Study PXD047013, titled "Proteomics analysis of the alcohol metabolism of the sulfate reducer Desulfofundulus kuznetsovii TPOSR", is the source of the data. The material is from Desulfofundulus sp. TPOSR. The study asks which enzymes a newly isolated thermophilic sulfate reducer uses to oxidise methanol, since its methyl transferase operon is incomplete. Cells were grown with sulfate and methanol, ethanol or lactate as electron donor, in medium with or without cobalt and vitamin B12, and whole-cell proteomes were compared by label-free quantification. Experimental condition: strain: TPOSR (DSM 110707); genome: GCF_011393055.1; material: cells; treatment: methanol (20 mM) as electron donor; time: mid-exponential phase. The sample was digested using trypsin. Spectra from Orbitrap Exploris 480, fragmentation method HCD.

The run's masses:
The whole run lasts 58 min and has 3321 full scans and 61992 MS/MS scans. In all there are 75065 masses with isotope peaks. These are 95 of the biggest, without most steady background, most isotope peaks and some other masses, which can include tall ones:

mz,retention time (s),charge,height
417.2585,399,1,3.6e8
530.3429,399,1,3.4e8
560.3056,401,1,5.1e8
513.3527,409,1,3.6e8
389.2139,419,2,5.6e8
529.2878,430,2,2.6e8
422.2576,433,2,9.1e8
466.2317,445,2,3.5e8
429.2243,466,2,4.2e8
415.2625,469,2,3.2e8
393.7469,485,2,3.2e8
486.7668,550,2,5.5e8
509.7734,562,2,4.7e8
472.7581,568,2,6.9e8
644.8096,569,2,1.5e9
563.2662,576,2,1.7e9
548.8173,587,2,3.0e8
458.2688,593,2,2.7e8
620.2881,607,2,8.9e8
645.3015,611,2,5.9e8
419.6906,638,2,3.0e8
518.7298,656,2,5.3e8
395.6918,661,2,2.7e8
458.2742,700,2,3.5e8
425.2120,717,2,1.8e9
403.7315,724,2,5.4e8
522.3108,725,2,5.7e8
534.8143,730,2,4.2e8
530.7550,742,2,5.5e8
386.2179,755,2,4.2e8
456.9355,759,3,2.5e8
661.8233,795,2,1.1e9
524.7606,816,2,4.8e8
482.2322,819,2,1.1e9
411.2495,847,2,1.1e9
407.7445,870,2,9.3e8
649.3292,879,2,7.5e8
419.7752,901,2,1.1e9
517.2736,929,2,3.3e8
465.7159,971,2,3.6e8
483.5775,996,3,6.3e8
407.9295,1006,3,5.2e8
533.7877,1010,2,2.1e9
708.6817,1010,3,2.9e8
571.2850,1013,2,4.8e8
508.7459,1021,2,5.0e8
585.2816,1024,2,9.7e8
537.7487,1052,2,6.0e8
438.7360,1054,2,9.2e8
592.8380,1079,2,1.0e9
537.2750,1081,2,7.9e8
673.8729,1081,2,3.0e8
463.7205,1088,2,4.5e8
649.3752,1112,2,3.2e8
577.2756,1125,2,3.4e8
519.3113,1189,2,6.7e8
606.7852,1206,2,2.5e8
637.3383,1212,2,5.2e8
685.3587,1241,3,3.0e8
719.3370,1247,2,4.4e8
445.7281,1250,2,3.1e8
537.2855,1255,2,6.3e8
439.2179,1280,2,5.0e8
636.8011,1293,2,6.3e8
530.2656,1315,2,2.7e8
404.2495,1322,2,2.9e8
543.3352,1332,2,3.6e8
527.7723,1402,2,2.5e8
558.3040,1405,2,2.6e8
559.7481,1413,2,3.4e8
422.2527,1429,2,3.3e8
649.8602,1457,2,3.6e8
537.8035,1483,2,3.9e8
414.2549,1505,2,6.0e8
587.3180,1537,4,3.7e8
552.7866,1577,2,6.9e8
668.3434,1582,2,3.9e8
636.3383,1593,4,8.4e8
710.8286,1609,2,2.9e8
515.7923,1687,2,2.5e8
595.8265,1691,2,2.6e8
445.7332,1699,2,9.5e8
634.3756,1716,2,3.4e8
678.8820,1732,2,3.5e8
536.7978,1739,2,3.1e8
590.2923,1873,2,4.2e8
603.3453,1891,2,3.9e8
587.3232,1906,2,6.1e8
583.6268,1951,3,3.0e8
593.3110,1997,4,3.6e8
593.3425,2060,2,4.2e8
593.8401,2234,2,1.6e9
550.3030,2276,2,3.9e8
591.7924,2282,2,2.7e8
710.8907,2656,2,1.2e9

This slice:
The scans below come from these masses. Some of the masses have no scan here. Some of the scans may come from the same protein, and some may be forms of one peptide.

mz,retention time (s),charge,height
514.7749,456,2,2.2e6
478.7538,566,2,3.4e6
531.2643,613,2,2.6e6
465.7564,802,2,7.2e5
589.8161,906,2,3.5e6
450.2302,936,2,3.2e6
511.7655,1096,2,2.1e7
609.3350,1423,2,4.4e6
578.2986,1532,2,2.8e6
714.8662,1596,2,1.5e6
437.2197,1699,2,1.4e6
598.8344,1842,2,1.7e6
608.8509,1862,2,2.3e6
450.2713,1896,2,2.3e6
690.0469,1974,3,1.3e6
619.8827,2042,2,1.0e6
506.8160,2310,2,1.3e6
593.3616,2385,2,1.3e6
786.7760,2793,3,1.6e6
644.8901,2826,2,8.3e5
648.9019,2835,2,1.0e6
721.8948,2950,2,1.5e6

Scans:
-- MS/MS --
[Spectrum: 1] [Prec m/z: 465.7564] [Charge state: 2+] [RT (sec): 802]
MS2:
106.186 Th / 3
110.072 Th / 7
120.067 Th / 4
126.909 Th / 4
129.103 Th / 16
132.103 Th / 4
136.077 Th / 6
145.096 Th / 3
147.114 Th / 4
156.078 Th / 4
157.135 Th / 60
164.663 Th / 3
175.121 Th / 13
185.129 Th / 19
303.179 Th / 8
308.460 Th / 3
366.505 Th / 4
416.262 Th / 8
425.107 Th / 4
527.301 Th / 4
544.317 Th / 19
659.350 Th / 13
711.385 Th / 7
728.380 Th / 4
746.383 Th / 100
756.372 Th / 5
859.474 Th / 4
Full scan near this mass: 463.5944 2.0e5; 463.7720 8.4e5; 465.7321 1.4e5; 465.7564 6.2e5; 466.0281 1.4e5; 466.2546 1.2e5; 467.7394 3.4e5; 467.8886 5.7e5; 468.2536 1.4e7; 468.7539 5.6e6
Peak assignments: y1 +R (175.121) | y2 +Q (303.179) | y3 +I (416.262) | y4 +Q (544.317) | y5 +D (659.350) | y6 +S (746.383) | y7 +L (859.474) | b2 +AL (185.129) | y4-17 (527.301) | y6-18 (728.380) | a2 (157.135)
Proposed peptides:
  ALSDQIQR	99%
From: Nuclease SbcCD subunit C (SAMN02745219_01960, A0A1M6HAC5, Desulfofundulus thermosubterraneus)

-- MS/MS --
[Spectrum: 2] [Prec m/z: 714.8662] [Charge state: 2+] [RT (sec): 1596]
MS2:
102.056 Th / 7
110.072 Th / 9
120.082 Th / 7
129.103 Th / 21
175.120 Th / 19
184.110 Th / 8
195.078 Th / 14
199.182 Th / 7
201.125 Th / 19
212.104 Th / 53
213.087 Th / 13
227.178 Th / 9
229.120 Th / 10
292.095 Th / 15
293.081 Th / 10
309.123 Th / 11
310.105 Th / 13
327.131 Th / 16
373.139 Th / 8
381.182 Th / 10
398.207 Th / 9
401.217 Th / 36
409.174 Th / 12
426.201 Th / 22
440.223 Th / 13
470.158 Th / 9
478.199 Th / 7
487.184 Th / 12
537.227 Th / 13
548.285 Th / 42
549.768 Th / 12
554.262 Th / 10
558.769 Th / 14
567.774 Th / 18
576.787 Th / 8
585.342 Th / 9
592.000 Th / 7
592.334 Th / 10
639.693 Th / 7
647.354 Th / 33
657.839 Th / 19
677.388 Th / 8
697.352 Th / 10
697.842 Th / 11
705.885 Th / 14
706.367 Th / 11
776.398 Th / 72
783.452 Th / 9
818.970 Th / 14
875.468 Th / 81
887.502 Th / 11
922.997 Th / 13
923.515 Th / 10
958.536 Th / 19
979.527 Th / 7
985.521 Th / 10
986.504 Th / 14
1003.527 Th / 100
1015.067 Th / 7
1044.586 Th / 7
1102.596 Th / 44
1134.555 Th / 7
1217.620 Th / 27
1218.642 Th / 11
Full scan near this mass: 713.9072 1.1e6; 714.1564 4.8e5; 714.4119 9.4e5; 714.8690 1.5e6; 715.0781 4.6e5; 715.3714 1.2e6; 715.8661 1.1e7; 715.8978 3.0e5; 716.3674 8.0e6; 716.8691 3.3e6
Peak assignments: y1 +R (175.120) | y3 +PE (401.217) | y4 +F (548.285) | y5 +V (647.354) | y6 +E (776.398) | y7 +V (875.468) | y8 +Q (1003.527) | y9 +V (1102.596) | y10 +D (1217.620) | y11^2 +P (657.839) | b2 +NP (212.104) | b3 +D (327.131) | b4 +V (426.201) | b5 +Q (554.262) | y8-18 (985.521) | y8-17 (986.504) | b2-17 (195.078) | b3-18 (309.123) | b3-17 (310.105) | b4-17 (409.174) | b5-17 (537.227) | a2 (184.110) | a4 (398.207) | internal VE-28 (201.125) | internal PD (213.087) | internal VE (229.120) | E immonium (102.056) | F immonium (120.082)
Proposed peptides:
  NPDVQVEVFPER	99%
From: Adenylyltransferase and sulfurtransferase (SAMN02745219_01161, A0A1M6EAI1, Desulfofundulus thermosubterraneus)

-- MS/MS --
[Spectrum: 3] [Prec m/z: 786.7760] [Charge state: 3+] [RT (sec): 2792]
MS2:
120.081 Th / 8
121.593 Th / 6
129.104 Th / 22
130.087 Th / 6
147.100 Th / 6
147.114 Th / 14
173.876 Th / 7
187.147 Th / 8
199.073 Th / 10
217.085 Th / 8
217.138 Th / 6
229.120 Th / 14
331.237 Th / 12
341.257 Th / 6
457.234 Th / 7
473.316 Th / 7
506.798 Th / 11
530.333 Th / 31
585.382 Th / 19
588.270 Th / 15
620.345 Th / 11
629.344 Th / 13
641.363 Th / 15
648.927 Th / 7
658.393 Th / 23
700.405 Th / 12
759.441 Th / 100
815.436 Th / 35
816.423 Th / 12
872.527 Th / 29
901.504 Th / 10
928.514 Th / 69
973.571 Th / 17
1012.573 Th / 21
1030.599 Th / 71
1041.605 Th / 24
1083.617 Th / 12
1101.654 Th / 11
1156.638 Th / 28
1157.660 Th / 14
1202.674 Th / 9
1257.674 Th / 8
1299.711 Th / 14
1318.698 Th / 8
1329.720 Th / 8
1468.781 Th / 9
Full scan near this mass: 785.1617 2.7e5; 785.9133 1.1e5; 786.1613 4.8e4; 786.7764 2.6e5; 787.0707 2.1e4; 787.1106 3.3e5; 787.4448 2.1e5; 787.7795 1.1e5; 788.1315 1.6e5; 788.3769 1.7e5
Peak assignments: y1 +K (147.114) | y3 +AL (331.237) | y5 +AA (473.316) | y6 +G (530.333) | y7 +Q (658.393) | y8 +T (759.441) | y9 +I (872.527) | y10 +T (973.571) | y11 +G (1030.599) | y13 +TA (1202.674) | b3 +KVI (341.257) | b5 +MI (585.382) | b6 +D (700.405) | b7 +D (815.436) | b8 +I (928.514) | b9 +I (1041.605) | b10 +D (1156.638) | b11 +T (1257.674) | b11^2 (629.344) | y1-18 (129.104) | y1-17 (130.087) | y7-17 (641.363) | y11-18 (1012.573) | y11-18^2 (506.798) | y12-18 (1083.617) | y14-18 (1299.711) | b11-18^2 (620.345) | b14-18 (1468.781) | internal DT-18 (199.073) | internal DT (217.085) | internal ID (229.120) | internal IDDI (457.234)
Proposed peptides:
  KVIMIDDIIDTAGTITQGAAALK	99%
From: Ribose-phosphate pyrophosphokinase (prs, A0A1M6CUL5, Desulfofundulus thermosubterraneus)

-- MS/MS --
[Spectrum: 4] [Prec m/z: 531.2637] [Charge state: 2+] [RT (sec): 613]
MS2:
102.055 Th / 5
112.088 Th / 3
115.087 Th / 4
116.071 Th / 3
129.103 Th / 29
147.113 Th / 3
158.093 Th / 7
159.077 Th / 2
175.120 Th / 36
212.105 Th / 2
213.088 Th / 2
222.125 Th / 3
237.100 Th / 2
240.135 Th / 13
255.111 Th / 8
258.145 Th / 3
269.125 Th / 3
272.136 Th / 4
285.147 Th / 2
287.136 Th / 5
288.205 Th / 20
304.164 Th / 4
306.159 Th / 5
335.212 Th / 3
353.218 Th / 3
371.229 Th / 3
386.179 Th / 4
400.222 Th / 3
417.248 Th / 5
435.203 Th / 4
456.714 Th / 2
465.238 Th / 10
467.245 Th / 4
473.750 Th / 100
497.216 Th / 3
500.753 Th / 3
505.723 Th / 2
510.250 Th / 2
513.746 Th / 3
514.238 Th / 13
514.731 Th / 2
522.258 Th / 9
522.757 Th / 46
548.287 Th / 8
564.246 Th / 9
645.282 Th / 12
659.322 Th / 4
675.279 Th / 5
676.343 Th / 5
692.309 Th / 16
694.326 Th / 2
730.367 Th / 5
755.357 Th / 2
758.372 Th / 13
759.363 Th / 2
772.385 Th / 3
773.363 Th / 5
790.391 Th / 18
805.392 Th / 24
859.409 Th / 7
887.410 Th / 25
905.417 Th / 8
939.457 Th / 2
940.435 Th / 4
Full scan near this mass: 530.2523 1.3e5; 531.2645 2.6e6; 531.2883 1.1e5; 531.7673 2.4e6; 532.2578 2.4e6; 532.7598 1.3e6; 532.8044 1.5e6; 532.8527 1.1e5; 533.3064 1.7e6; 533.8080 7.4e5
Peak assignments: y1 +R (175.120) | y2 +E (304.164) | y3 +L (417.248) | y4 +M (548.287) | y5 +Q (676.343) | y6 +N (790.391) | y7^2 +R (473.750) | b2 +DR (272.136) | b3 +N (386.179) | b4 +Q (514.238) | b5 +M (645.282) | b6 +L (758.372) | b7 +E (887.410) | y1-17 (158.093) | y2-17 (287.136) | y3-17 (400.222) | y5-17 (659.322) | y6-18 (772.385) | y6-17 (773.363) | y7-17^2 (465.238) | b2-17 (255.111) | b4-17 (497.216) | b7-18^2 (435.203) | a6 (730.367) | a7 (859.409) | prec-18^2 (522.258) | prec-17^2 (522.757) | E immonium (102.055) | R-17 immonium (112.088)
Proposed peptides:
  DRNQMLER	99%
From: Nuclease SbcCD subunit C (SAMN02745219_01960, A0A1M6HAC5, Desulfofundulus thermosubterraneus)

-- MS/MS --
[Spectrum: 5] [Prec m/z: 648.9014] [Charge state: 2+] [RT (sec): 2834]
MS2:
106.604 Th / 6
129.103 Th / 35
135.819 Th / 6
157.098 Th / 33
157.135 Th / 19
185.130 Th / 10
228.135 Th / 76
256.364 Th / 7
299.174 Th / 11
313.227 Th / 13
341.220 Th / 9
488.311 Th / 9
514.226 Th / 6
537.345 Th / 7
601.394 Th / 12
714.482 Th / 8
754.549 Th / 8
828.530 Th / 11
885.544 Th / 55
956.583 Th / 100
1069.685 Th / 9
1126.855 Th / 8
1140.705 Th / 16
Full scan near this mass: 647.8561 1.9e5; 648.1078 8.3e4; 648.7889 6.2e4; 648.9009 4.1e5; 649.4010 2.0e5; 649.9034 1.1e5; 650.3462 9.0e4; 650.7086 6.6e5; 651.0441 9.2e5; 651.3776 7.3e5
Peak assignments: y4 (488.311) | y5 +L (601.394) | y6 +L (714.482) | y7 +N (828.530) | y8 +G (885.544) | y9 +A (956.583) | y11 +AI (1140.705) | b2 +GV (157.098) | b3 +A (228.135) | b4 +I (341.220) | a2 (129.103) | a4 (313.227) | internal AI-28 (157.135) | internal AI (185.130)
Proposed peptides:
  GVAIAGNLLDLLK	99%
From: PmbA protein (SAMN02745219_01742, A0A1M6GI57, Desulfofundulus thermosubterraneus)

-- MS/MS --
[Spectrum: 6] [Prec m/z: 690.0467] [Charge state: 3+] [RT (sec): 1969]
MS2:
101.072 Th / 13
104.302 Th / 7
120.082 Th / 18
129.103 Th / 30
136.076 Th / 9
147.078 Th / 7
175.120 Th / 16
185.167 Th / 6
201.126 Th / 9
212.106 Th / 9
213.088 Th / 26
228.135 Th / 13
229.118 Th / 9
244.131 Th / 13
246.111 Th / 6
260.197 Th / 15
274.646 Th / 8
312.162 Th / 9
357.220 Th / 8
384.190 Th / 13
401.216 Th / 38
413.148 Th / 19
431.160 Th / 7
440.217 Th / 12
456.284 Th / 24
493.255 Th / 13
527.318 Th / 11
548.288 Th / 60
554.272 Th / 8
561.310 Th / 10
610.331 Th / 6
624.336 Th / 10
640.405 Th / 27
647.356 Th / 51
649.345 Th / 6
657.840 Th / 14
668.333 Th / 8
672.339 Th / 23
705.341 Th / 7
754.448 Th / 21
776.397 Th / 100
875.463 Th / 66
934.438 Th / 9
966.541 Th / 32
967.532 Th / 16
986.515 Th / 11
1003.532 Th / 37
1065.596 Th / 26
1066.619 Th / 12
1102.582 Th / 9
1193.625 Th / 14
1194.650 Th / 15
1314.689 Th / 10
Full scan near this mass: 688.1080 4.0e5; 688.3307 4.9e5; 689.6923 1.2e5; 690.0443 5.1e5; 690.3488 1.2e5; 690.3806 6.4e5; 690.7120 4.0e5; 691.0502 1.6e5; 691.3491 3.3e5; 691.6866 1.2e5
Compared with scan 2, this peptide measures about 639.40 Da heavier. Recurring here: scan 2's y3, y4, y5, y6, y7, y8, y9 and y11^2. Moved by the same mass: that scan's b3 to 966.541 (b9 here), b4 to 1065.596 (b10 here).
Peak assignments: y1 +R (175.120) | y3 +PE (401.216) | y4 +F (548.288) | y4^2 (274.646) | y5 +V (647.356) | y6 +E (776.397) | y7 +V (875.463) | y8 +Q (1003.532) | y9 +V (1102.582) | y11 +PD (1314.689) | y11^2 (657.840) | b2 +DK (244.131) | b3 +L (357.220) | b4 +V (456.284) | b5 +A (527.318) | b6 +L (640.405) | b7 +N (754.448) | b9 +PD (966.541) | b10 +V (1065.596) | y3-17 (384.190) | y8-18^2 (493.255) | internal VE-28 (201.126) | internal NP (212.106) | internal PD (213.088) | internal LN (228.135) | internal VE (229.118) | internal LNPD (440.217) | Q immonium (101.072) | F immonium (120.082)
Proposed peptides:
  DKLVALNPDVQVEVFPER	99%
From: Adenylyltransferase and sulfurtransferase (SAMN02745219_01161, A0A1M6EAI1, Desulfofundulus thermosubterraneus)

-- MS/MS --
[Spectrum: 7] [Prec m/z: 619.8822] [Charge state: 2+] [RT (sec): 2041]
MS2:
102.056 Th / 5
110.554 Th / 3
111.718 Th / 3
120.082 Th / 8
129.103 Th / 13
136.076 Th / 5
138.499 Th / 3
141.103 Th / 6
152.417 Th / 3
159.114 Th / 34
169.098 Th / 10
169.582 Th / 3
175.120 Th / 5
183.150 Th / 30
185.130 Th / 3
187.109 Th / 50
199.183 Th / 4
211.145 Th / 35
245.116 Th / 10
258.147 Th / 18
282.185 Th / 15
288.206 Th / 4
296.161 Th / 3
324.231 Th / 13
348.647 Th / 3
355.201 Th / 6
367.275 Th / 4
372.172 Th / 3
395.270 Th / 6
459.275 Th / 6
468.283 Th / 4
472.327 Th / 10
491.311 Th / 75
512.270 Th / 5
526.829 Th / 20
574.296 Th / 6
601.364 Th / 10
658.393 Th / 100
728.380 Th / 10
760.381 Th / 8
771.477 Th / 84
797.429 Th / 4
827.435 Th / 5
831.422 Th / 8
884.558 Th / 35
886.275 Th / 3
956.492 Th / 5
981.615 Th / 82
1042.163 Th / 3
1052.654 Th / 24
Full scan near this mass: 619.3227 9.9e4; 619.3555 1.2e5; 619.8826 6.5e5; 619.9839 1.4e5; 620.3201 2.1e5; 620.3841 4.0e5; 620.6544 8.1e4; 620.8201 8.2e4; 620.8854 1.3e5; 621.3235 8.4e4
Peak assignments: y1 +R (175.120) | y2 +I (288.206) | y4 +AI (472.327) | y5 +E (601.364) | y6 +G (658.393) | y7 +L (771.477) | y8 +L (884.558) | y9 +P (981.615) | y9^2 (491.311) | y10 +A (1052.654) | y10^2 (526.829) | b2 +SV (187.109) | b3 +A (258.147) | b4 +P (355.201) | b5 +L (468.283) | b2-18 (169.098) | a2 (159.114) | internal PL-28 (183.150) | internal AI (185.130) | internal PL (211.145) | internal APL (282.185) | internal PLL (324.231) | internal APLL (395.270) | E immonium (102.056)
Proposed peptides:
  SVAPLLGEAIIR	99%
From: Ribose-phosphate pyrophosphokinase (prs, A0A1M6CUL5, Desulfofundulus thermosubterraneus)

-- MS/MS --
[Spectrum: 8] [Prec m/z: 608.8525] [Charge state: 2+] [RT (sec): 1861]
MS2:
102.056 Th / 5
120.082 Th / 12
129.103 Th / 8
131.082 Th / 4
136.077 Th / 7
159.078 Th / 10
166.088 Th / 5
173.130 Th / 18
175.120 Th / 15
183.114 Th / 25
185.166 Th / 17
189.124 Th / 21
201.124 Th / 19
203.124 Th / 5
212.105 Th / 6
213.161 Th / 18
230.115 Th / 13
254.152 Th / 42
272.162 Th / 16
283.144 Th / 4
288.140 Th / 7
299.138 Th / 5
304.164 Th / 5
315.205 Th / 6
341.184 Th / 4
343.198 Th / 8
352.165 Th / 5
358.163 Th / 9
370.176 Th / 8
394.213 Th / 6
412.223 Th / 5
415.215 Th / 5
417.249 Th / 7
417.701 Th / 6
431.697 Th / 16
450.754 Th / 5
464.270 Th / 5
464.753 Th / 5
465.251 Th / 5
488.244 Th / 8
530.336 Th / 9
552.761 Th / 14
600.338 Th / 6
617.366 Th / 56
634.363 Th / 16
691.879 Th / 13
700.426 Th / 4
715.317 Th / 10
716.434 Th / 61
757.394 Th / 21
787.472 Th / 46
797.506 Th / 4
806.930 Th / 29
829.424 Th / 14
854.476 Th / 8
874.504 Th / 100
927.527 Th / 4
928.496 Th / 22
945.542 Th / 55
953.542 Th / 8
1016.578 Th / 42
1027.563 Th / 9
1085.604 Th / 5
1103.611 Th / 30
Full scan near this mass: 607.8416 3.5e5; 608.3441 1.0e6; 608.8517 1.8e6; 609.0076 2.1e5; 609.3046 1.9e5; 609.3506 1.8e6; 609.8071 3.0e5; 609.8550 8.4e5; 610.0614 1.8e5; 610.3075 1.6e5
Peak assignments: y1 +R (175.120) | y2 +E (304.164) | y3 +I (417.249) | y4 +L (530.336) | y5 +S (617.366) | y6 +V (716.434) | y7 +A (787.472) | y8 +S (874.504) | y9 +A (945.542) | y10 +A (1016.578) | y11 +S (1103.611) | b2 +LS (201.124) | b3 +A (272.162) | b4 +A (343.198) | b7 +SAV (600.338) | y9-18 (927.527) | y9-18^2 (464.270) | y11-18 (1085.604) | b2-18 (183.114) | b3-18 (254.152) | b5-18 (412.223) | a2 (173.130) | a4 (315.205) | internal SA-28 (131.082) | internal SA (159.078) | internal SAA-18 (212.105) | internal SAA (230.115) | E immonium (102.056)
Proposed peptides:
  LSAASAVSLIER	99%
From: Adenylyltransferase and sulfurtransferase (SAMN02745219_01161, A0A1M6EAI1, Desulfofundulus thermosubterraneus)

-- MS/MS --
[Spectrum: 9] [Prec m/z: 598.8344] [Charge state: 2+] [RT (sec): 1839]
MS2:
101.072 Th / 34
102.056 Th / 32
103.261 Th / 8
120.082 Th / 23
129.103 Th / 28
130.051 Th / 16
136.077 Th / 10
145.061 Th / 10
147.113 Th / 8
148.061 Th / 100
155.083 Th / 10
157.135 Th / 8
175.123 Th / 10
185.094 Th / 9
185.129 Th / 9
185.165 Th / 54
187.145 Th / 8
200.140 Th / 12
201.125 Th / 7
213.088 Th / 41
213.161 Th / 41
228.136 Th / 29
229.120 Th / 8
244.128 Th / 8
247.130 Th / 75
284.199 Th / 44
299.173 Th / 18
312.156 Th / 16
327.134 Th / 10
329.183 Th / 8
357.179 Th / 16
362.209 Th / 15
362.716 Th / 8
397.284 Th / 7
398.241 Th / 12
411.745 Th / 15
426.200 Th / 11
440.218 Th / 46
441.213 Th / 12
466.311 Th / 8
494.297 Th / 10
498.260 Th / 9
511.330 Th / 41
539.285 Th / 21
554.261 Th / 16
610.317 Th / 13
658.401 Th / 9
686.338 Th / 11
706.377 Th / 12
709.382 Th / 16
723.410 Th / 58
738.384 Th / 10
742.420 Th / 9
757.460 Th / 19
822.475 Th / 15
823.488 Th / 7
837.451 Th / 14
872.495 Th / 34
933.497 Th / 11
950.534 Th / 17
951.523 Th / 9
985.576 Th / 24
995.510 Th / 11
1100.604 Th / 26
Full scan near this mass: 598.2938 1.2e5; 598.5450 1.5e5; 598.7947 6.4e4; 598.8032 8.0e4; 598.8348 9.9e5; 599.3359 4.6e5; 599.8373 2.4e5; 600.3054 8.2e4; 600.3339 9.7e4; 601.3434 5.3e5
Peak assignments: y1 +E (148.061) | y2 +V (247.130) | y6 (686.338) | b2 +LV (213.161) | b3 +A (284.199) | b4 +L (397.284) | b5 +N (511.330) | b7 +PD (723.410) | b8 +V (822.475) | b9 +Q (950.534) | y1-18 (130.051) | y2-18 (229.120) | y3-18 (357.179) | b5-17 (494.297) | b7-17 (706.377) | b9-17 (933.497) | a2 (185.165) | internal AL-28 (157.135) | internal PD-28 (185.094) | internal AL (185.129) | internal LN-28 (200.140) | internal PD (213.088) | internal LN (228.136) | internal ALN (299.173) | internal PDV (312.156) | internal NPD (327.134) | internal VALN (398.241) | internal NPDV (426.200) | internal LNPD (440.218) | internal PDVQV (539.285) | Q immonium (101.072) | E immonium (102.056)
Proposed peptides:
  LVALNPDVQVE	99%
From: Adenylyltransferase and sulfurtransferase (SAMN02745219_01161, A0A1M6EAI1, Desulfofundulus thermosubterraneus)

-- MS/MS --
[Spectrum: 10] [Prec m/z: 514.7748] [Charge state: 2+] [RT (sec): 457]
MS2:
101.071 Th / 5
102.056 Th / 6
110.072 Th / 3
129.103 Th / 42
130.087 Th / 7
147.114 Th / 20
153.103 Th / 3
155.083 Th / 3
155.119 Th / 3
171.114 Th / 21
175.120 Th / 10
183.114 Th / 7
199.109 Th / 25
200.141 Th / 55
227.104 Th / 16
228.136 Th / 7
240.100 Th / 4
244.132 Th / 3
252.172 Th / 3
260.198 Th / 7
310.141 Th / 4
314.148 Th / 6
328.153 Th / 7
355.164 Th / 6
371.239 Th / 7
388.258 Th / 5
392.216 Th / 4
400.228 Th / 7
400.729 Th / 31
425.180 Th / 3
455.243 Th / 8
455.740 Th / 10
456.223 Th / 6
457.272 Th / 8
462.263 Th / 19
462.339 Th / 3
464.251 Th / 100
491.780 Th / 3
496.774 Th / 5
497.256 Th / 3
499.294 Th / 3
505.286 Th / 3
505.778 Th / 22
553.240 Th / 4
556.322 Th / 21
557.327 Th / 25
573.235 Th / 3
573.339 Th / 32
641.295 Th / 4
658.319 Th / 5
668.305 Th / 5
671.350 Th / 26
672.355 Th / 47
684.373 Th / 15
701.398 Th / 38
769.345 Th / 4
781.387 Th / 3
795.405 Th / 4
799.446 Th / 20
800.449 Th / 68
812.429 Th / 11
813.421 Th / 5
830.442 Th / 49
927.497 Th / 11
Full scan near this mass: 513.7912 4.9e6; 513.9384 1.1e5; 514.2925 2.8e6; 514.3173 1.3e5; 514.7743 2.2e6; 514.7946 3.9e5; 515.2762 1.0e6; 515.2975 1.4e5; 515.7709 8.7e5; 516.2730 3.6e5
Peak assignments: y1 +K (147.114) | y2 +I (260.198) | y3 +Q (388.258) | y5 +GQ (573.339) | y6 +Q (701.398) | y7 +E (830.442) | y8 +P (927.497) | y8^2 (464.251) | b2 +TP (199.109) | b3 +E (328.153) | b6 +QGQ (641.295) | b7 +Q (769.345) | y1-18 (129.103) | y1-17 (130.087) | y4-17 (499.294) | y6-17 (684.373) | y7-18 (812.429) | y7-17 (813.421) | y8-18^2 (455.243) | y8-17^2 (455.740) | b3-18 (310.141) | a2 (171.114) | internal PE (227.104) | internal QGQ (314.148) | internal PEQ (355.164) | internal PEQGQQ (668.305) | Q immonium (101.071) | E immonium (102.056)
Proposed peptides:
  TPEQGQQIK	99%
From: DUF2680 domain-containing protein (SAMN02745219_00700, A0A1M6CJ99, Desulfofundulus thermosubterraneus)

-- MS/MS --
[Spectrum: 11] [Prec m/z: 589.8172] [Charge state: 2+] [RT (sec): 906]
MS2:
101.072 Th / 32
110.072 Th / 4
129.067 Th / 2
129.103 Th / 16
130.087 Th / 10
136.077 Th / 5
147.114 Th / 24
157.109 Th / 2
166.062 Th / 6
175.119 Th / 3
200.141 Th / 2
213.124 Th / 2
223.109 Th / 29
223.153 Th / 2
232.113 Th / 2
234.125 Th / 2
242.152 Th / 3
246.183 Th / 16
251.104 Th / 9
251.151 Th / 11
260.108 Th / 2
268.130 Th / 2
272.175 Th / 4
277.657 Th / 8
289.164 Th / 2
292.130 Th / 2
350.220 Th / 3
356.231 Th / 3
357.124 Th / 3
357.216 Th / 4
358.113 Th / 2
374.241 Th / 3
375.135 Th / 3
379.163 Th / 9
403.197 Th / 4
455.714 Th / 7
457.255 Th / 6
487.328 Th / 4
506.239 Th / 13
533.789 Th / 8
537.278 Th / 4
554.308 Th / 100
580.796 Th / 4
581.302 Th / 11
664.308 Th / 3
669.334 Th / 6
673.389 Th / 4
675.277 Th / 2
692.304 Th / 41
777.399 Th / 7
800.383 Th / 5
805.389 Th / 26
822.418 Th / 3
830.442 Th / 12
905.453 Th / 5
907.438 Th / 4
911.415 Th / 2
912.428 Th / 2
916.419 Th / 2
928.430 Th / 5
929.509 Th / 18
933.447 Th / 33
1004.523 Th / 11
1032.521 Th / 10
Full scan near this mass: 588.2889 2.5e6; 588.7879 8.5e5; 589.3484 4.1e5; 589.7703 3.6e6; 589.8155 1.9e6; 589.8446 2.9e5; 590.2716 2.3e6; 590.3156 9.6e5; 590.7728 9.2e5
Peak assignments: y1 +K (147.114) | y2 +V (246.183) | y3 +Q (374.241) | y4 +I (487.328) | y6 +GE (673.389) | b4 (506.239) | b6 +GE (692.304) | b7 +I (805.389) | b7^2 (403.197) | b8 +Q (933.447) | b9 +V (1032.521) | y1-18 (129.103) | y1-17 (130.087) | y3-18 (356.231) | y3-17 (357.216) | y9-18 (1004.523) | b6-17 (675.277) | b8-17 (916.419) | a6 (664.308) | a7 (777.399) | a8 (905.453) | prec-17^2 (581.302) | Q immonium (101.072)
Proposed peptides:
  RFSDGEIQVK	99%
From: Ribose-phosphate pyrophosphokinase (prs, A0A1M6CUL5, Desulfofundulus thermosubterraneus)

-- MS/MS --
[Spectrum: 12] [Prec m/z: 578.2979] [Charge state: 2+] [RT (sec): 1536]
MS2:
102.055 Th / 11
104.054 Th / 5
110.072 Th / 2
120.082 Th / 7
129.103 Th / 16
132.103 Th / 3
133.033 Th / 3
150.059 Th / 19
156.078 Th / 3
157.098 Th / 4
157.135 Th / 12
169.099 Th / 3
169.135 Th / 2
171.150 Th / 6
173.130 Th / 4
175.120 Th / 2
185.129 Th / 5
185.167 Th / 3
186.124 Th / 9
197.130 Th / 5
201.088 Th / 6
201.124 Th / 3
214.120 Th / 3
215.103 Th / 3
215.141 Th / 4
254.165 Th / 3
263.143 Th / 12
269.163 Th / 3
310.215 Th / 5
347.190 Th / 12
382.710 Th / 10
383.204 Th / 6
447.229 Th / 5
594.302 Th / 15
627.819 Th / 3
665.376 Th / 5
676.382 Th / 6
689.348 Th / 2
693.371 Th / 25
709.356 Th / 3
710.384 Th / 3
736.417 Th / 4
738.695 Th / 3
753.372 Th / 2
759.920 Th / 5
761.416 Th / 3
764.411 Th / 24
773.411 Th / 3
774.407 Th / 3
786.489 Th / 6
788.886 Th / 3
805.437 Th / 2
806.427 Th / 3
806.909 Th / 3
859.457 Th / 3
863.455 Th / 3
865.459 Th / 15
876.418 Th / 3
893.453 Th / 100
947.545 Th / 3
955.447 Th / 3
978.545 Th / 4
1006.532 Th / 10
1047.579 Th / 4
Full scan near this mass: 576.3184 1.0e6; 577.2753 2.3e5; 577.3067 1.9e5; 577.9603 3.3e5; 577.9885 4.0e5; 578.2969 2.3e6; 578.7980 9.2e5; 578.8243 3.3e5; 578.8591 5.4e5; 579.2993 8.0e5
Peak assignments: y1 +M (150.059) | y2 +I (263.143) | b2 +RP (254.165) | b3 +E (383.204) | b5 +PN (594.302) | b6 +V (693.371) | b6^2 (347.190) | b7 +A (764.411) | b7^2 (382.710) | b8 +E (893.453) | b8^2 (447.229) | b9 +I (1006.532) | b8-17 (876.418) | a6 (665.376) | a7 (736.417) | a8 (865.459) | a9 (978.545) | internal NV-28 (186.124) | internal AE (201.088) | internal NV (214.120) | E immonium (102.055) | M immonium (104.054)
Proposed peptides:
  RPEPNVAEIM	99%
From: Ribose-phosphate pyrophosphokinase (prs, A0A1M6CUL5, Desulfofundulus thermosubterraneus)

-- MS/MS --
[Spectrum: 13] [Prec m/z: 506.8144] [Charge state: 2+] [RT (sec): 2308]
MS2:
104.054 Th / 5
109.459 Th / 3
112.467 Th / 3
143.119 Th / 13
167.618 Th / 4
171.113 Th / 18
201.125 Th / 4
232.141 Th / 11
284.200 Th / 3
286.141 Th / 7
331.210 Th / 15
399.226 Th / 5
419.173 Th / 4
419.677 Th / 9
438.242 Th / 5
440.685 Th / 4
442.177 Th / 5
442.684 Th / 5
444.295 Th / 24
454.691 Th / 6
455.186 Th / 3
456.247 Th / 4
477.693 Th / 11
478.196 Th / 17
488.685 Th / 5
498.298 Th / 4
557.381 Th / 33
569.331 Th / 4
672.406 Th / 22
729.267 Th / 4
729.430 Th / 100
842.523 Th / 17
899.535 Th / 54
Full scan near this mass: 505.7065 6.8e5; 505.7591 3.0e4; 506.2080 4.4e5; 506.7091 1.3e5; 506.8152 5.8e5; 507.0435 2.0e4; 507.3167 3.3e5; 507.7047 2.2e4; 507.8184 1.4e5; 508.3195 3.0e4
Peak assignments: y2 +GR (232.141) | y3 +V (331.210) | y4 +L (444.295) | y5 +L (557.381) | y6 +D (672.406) | y7 +G (729.430) | y9 +GL (899.535) | b2 +LG (171.113) | b3 +L (284.200) | b5 +GD (456.247) | b6 +L (569.331) | b5-18 (438.242) | a2 (143.119) | prec-17^2 (498.298) | internal LGD (286.141) | internal LGDL (399.226)
Proposed peptides:
  LGLGDLLVGR	99%
From: Adenylyltransferase and sulfurtransferase (SAMN02745219_01161, A0A1M6EAI1, Desulfofundulus thermosubterraneus)

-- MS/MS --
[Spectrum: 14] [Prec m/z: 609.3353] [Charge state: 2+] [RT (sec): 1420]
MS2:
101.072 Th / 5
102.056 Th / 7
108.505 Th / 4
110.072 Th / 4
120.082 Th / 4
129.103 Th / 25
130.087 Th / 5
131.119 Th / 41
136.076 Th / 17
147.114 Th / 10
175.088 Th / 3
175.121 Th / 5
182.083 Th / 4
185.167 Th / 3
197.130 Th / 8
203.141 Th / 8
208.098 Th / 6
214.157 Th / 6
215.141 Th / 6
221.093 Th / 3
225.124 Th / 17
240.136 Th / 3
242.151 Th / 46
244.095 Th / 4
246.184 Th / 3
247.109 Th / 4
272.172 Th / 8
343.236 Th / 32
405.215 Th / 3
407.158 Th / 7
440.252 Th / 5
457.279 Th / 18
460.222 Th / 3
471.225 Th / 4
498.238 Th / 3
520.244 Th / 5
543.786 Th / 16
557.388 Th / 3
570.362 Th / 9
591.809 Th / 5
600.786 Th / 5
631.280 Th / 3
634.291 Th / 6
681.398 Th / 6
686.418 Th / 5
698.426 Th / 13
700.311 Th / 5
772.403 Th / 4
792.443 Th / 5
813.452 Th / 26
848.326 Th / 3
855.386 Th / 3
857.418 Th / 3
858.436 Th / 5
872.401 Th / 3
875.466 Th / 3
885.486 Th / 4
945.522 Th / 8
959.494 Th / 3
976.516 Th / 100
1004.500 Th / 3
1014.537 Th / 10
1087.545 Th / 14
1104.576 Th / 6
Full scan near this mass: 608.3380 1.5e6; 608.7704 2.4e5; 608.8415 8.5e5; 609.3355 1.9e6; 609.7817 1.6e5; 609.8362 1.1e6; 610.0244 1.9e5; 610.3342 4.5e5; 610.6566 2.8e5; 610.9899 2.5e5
Peak assignments: y1 +K (147.114) | y2 +V (246.184) | y3 +P (343.236) | y4 +N (457.279) | y5 +L (570.362) | y6 +Q (698.426) | y7 +D (813.452) | y8 +Y (976.516) | y9 +Q (1104.576) | b2 +LQ (242.151) | b3 +Y (405.215) | b4 +D (520.244) | y1-18 (129.103) | y1-17 (130.087) | y4-17 (440.252) | y6-17 (681.398) | y8-17 (959.494) | y9-17 (1087.545) | y9-18^2 (543.786) | b2-17 (225.124) | b5-17 (631.280) | b7-18 (857.418) | a2 (214.157) | internal PV (197.130) | internal DQ (244.095) | internal QYD (407.158) | internal DQLN (471.225) | Q immonium (101.072) | Y immonium (136.076)
Proposed peptides:
  LQYDQLNPVK	99%
From: PmbA protein (SAMN02745219_01742, A0A1M6GI57, Desulfofundulus thermosubterraneus)

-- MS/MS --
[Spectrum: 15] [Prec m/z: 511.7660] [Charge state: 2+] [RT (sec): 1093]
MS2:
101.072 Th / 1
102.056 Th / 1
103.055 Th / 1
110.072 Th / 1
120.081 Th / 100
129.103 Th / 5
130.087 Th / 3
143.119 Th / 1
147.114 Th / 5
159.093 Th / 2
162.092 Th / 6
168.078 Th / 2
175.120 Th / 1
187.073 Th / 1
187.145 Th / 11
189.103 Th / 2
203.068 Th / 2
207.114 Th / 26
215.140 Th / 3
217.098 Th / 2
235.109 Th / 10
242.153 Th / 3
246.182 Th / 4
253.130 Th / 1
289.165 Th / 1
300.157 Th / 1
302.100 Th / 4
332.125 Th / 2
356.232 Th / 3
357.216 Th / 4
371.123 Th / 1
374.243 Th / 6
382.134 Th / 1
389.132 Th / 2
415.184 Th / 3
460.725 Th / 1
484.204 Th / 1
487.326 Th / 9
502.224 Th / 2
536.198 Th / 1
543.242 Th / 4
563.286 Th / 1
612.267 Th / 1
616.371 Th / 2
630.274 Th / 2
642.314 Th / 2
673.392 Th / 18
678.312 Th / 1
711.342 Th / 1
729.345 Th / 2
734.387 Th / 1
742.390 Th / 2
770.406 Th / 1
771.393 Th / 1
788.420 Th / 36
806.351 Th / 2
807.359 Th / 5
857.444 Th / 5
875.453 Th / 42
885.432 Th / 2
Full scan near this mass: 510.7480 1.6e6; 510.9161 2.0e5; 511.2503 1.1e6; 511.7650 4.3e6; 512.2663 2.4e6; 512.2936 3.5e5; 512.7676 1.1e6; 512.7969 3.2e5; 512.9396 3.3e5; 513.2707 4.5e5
Compared with scan 11, this peptide measures about 156.10 Da lighter. Shared peaks include that scan's y1, y2, y3, y4 and y6. Shifted by that mass: scan 11's b6 to 536.198 (b5 here).
Peak assignments: y1 +K (147.114) | y2 +V (246.182) | y3 +Q (374.243) | y4 +I (487.326) | y5 +E (616.371) | y6 +G (673.392) | y7 +D (788.420) | y8 +S (875.453) | b2 +FS (235.109) | b5 +DGE (536.198) | y1-18 (129.103) | y1-17 (130.087) | y3-18 (356.232) | y3-17 (357.216) | y7-18 (770.406) | y7-17 (771.393) | y8-18 (857.444) | b2-18 (217.098) | b3-18 (332.125) | a2 (207.114) | internal GE (187.073) | internal SD (203.068) | internal IQ (242.153) | internal GEI (300.157) | internal DGE (302.100) | internal SDGE (389.132) | internal DGEI (415.184) | Q immonium (101.072) | E immonium (102.056) | F immonium (120.081)
Proposed peptides:
  FSDGEIQVK	99%
From: Ribose-phosphate pyrophosphokinase (prs, A0A1M6CUL5, Desulfofundulus thermosubterraneus)

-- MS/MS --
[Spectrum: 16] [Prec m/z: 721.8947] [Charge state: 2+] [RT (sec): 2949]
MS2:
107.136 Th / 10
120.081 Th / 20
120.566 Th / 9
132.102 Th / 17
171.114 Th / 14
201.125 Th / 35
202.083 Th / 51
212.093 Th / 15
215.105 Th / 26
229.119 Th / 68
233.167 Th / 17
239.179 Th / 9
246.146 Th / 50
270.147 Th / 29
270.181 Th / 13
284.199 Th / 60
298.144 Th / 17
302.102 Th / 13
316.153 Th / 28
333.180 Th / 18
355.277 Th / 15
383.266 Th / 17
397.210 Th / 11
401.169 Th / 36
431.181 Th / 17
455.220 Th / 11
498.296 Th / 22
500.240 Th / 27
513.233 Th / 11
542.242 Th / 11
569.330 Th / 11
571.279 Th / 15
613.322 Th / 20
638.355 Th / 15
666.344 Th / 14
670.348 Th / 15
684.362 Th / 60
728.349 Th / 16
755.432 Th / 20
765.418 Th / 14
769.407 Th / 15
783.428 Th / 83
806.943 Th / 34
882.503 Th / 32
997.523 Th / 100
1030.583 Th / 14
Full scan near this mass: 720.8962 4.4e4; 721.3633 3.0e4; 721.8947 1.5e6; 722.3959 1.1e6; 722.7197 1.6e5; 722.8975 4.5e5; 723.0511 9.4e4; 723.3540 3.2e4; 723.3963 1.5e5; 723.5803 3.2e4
Peak assignments: y1 +L (132.102) | y2 +N (246.146) | y3 +S (333.180) | b2 +LG (171.114) | b3 +L (284.199) | b4 +V (383.266) | b5 +D (498.296) | b6 +A (569.330) | b7 +D (684.362) | b8 +V (783.428) | b9 +V (882.503) | b10 +D (997.523) | y2-17 (229.119) | y3-17 (316.153) | b7-18 (666.344) | b8-18 (765.418) | a8 (755.432) | internal LS (201.125) | internal SN (202.083) | internal VD (215.105) | internal GLV (270.181) | internal DAD (302.102) | internal VDAD (401.169)
Proposed peptides:
  LGLVDADVVDLSNL	99%
From: Adenylyltransferase and sulfurtransferase (SAMN02745219_01161, A0A1M6EAI1, Desulfofundulus thermosubterraneus)

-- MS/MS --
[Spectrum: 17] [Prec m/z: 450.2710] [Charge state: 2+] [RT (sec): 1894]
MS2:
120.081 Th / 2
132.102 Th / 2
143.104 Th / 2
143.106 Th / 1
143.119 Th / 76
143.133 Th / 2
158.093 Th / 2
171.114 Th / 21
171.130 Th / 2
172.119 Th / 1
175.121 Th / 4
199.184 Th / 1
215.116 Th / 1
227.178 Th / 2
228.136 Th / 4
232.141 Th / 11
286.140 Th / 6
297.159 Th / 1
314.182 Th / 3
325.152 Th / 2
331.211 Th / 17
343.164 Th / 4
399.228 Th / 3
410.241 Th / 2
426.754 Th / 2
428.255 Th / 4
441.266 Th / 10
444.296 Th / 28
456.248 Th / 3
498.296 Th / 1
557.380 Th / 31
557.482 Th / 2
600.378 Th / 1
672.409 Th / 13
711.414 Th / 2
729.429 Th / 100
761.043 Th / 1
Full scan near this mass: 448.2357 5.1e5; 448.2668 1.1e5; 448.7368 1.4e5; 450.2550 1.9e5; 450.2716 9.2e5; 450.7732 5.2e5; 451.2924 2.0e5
Against scan 13, this peptide measures about 113.09 Da lighter. The peaks in common include scan 13's y2, y3, y4, y5, y6 and y7. Moved by the same mass: scan 13's b3 to 171.114 (b2 here), b5 to 343.164 (b4 here), b6 to 456.248 (b5 here).
Peak assignments: y1 +R (175.121) | y2 +G (232.141) | y3 +V (331.211) | y4 +L (444.296) | y5 +L (557.380) | y6 +D (672.409) | y7 +G (729.429) | b2 +GL (171.114) | b3 +G (228.136) | b4 +D (343.164) | b5 +L (456.248) | y1-17 (158.093) | y2-17 (215.116) | y3-17 (314.182) | y7-18 (711.414) | b4-18 (325.152) | a2 (143.119) | a5 (428.255) | prec-18^2 (441.266) | internal LL-28 (199.184) | internal LL (227.178) | internal LGD (286.140) | internal LGDL (399.228) | b2 isotope (172.119)
Proposed peptides:
  GLGDLLVGR	99%
From: Adenylyltransferase and sulfurtransferase (SAMN02745219_01161, A0A1M6EAI1, Desulfofundulus thermosubterraneus)

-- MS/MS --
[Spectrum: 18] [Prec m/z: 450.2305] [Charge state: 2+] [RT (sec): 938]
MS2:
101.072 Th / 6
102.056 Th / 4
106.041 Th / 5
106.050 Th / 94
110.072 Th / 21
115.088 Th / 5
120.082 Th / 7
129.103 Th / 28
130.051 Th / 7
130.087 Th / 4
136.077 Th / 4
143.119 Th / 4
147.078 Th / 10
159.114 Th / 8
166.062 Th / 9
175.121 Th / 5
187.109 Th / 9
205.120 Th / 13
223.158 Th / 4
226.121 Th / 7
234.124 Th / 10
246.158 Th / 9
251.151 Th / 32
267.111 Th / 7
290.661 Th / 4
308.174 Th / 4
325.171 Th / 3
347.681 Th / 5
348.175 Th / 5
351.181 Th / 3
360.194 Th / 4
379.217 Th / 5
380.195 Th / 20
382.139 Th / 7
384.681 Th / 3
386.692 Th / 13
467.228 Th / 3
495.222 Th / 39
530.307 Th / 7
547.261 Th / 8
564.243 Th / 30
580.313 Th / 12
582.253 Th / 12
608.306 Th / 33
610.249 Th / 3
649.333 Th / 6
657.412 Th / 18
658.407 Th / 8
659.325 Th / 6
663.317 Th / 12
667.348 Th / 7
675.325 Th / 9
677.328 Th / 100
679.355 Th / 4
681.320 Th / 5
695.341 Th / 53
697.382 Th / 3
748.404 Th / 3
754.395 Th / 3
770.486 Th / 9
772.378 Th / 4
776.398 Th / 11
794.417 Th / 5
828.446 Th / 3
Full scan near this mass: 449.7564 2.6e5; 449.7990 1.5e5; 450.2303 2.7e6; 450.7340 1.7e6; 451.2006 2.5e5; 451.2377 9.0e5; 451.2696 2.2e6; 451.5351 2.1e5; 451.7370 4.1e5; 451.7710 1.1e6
Peak assignments: y1 +S (106.050) | y2 +V (205.120) | b2 +IH (251.151) | b3 +E (380.195) | b4 +D (495.222) | b5 +L (608.306) | b6 +S (695.341) | b6^2 (348.175) | b7 +V (794.417) | y2-18 (187.109) | y7-18^2 (384.681) | b6-18 (677.328) | b7-18 (776.398) | a2 (223.158) | a4 (467.228) | a5 (580.313) | a6 (667.348) | internal HE (267.111) | internal HED (382.139) | E immonium (102.056) | H immonium (110.072)
Proposed peptides:
  IHEDLSVS	99%
From: Ribose-phosphate pyrophosphokinase (prs, A0A1M6CUL5, Desulfofundulus thermosubterraneus)

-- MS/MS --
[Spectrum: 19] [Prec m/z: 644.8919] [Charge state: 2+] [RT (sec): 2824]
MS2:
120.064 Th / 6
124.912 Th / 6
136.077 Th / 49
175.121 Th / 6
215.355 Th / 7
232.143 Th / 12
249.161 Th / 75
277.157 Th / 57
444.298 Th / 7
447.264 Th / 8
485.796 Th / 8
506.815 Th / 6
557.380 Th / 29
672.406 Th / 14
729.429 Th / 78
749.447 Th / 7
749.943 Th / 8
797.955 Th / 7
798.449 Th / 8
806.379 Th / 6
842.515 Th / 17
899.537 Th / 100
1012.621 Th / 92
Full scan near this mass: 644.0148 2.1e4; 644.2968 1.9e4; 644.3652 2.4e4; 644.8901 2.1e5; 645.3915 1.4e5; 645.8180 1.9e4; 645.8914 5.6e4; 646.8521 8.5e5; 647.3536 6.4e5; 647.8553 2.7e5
Compared with scan 13, this peptide measures about 276.15 Da heavier. The peaks in common include that scan's y2, y4, y5, y6, y7 and y9. Moved by the same mass: scan 13's b2 to 447.264 (b4 here).
Peak assignments: y1 +R (175.121) | y2 +G (232.143) | y4 +LV (444.298) | y5 +L (557.380) | y6 +D (672.406) | y7 +G (729.429) | y8 +L (842.515) | y9 +G (899.537) | y10 +L (1012.621) | y10^2 (506.815) | b2 +YL (277.157) | b4 +LG (447.264) | a2 (249.161) | Y immonium (136.077)
Proposed peptides:
  YLLGLGDLLVGR	99%
From: Adenylyltransferase and sulfurtransferase (SAMN02745219_01161, A0A1M6EAI1, Desulfofundulus thermosubterraneus)

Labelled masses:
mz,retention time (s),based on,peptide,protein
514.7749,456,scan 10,TPEQGQQIK,DUF2680 domain-containing protein (A0A1M6CJ99)
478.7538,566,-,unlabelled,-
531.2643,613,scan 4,DRNQMLER,Nuclease SbcCD subunit C (A0A1M6HAC5)
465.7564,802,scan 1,ALSDQIQR,Nuclease SbcCD subunit C (A0A1M6HAC5)
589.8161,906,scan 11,RFSDGEIQVK,prs
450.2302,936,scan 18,IHEDLSVS,prs
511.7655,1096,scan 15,FSDGEIQVK,prs
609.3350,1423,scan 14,LQYDQLNPVK,PmbA protein (A0A1M6GI57)
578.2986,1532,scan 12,RPEPNVAEIM,prs
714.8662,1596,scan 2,NPDVQVEVFPER,Adenylyltransferase and sulfurtransferase (A0A1M6EAI1)
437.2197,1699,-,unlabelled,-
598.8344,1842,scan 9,LVALNPDVQVE,Adenylyltransferase and sulfurtransferase (A0A1M6EAI1)
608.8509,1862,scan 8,LSAASAVSLIER,Adenylyltransferase and sulfurtransferase (A0A1M6EAI1)
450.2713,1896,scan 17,GLGDLLVGR,Adenylyltransferase and sulfurtransferase (A0A1M6EAI1)
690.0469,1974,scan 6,DKLVALNPDVQVEVFPER,Adenylyltransferase and sulfurtransferase (A0A1M6EAI1)
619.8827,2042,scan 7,SVAPLLGEAIIR,prs
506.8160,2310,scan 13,LGLGDLLVGR,Adenylyltransferase and sulfurtransferase (A0A1M6EAI1)
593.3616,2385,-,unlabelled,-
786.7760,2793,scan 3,KVIMIDDIIDTAGTITQGAAALK,prs
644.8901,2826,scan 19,YLLGLGDLLVGR,Adenylyltransferase and sulfurtransferase (A0A1M6EAI1)
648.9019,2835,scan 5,GVAIAGNLLDLLK,PmbA protein (A0A1M6GI57)
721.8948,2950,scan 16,LGLVDADVVDLSNL,Adenylyltransferase and sulfurtransferase (A0A1M6EAI1)

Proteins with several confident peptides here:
- Scans 1 and 4: 2 peptides of Nuclease SbcCD subunit C (SAMN02745219_01960, A0A1M6HAC5, Desulfofundulus thermosubterraneus). These scans cover residues 166-173 and 1123-1130 of its 1206 residues.
- Scans 2, 6, 8, 9, 13, 16, 17 and 19: 8 peptides of Adenylyltransferase and sulfurtransferase (SAMN02745219_01161, A0A1M6EAI1, Desulfofundulus thermosubterraneus). These scans cover residues 58-71, 92-121 and 211-222 of its 248 residues.
- Scans 3, 7, 11, 12, 15 and 18: 6 peptides of Ribose-phosphate pyrophosphokinase (prs, A0A1M6CUL5, Desulfofundulus thermosubterraneus). These scans cover residues 58-67, 218-227, 237-259 and 312-331 of its 335 residues.
- Scans 5 and 14: 2 peptides of PmbA protein (SAMN02745219_01742, A0A1M6GI57, Desulfofundulus thermosubterraneus). These scans cover residues 197-206 and 404-416 of its 446 residues.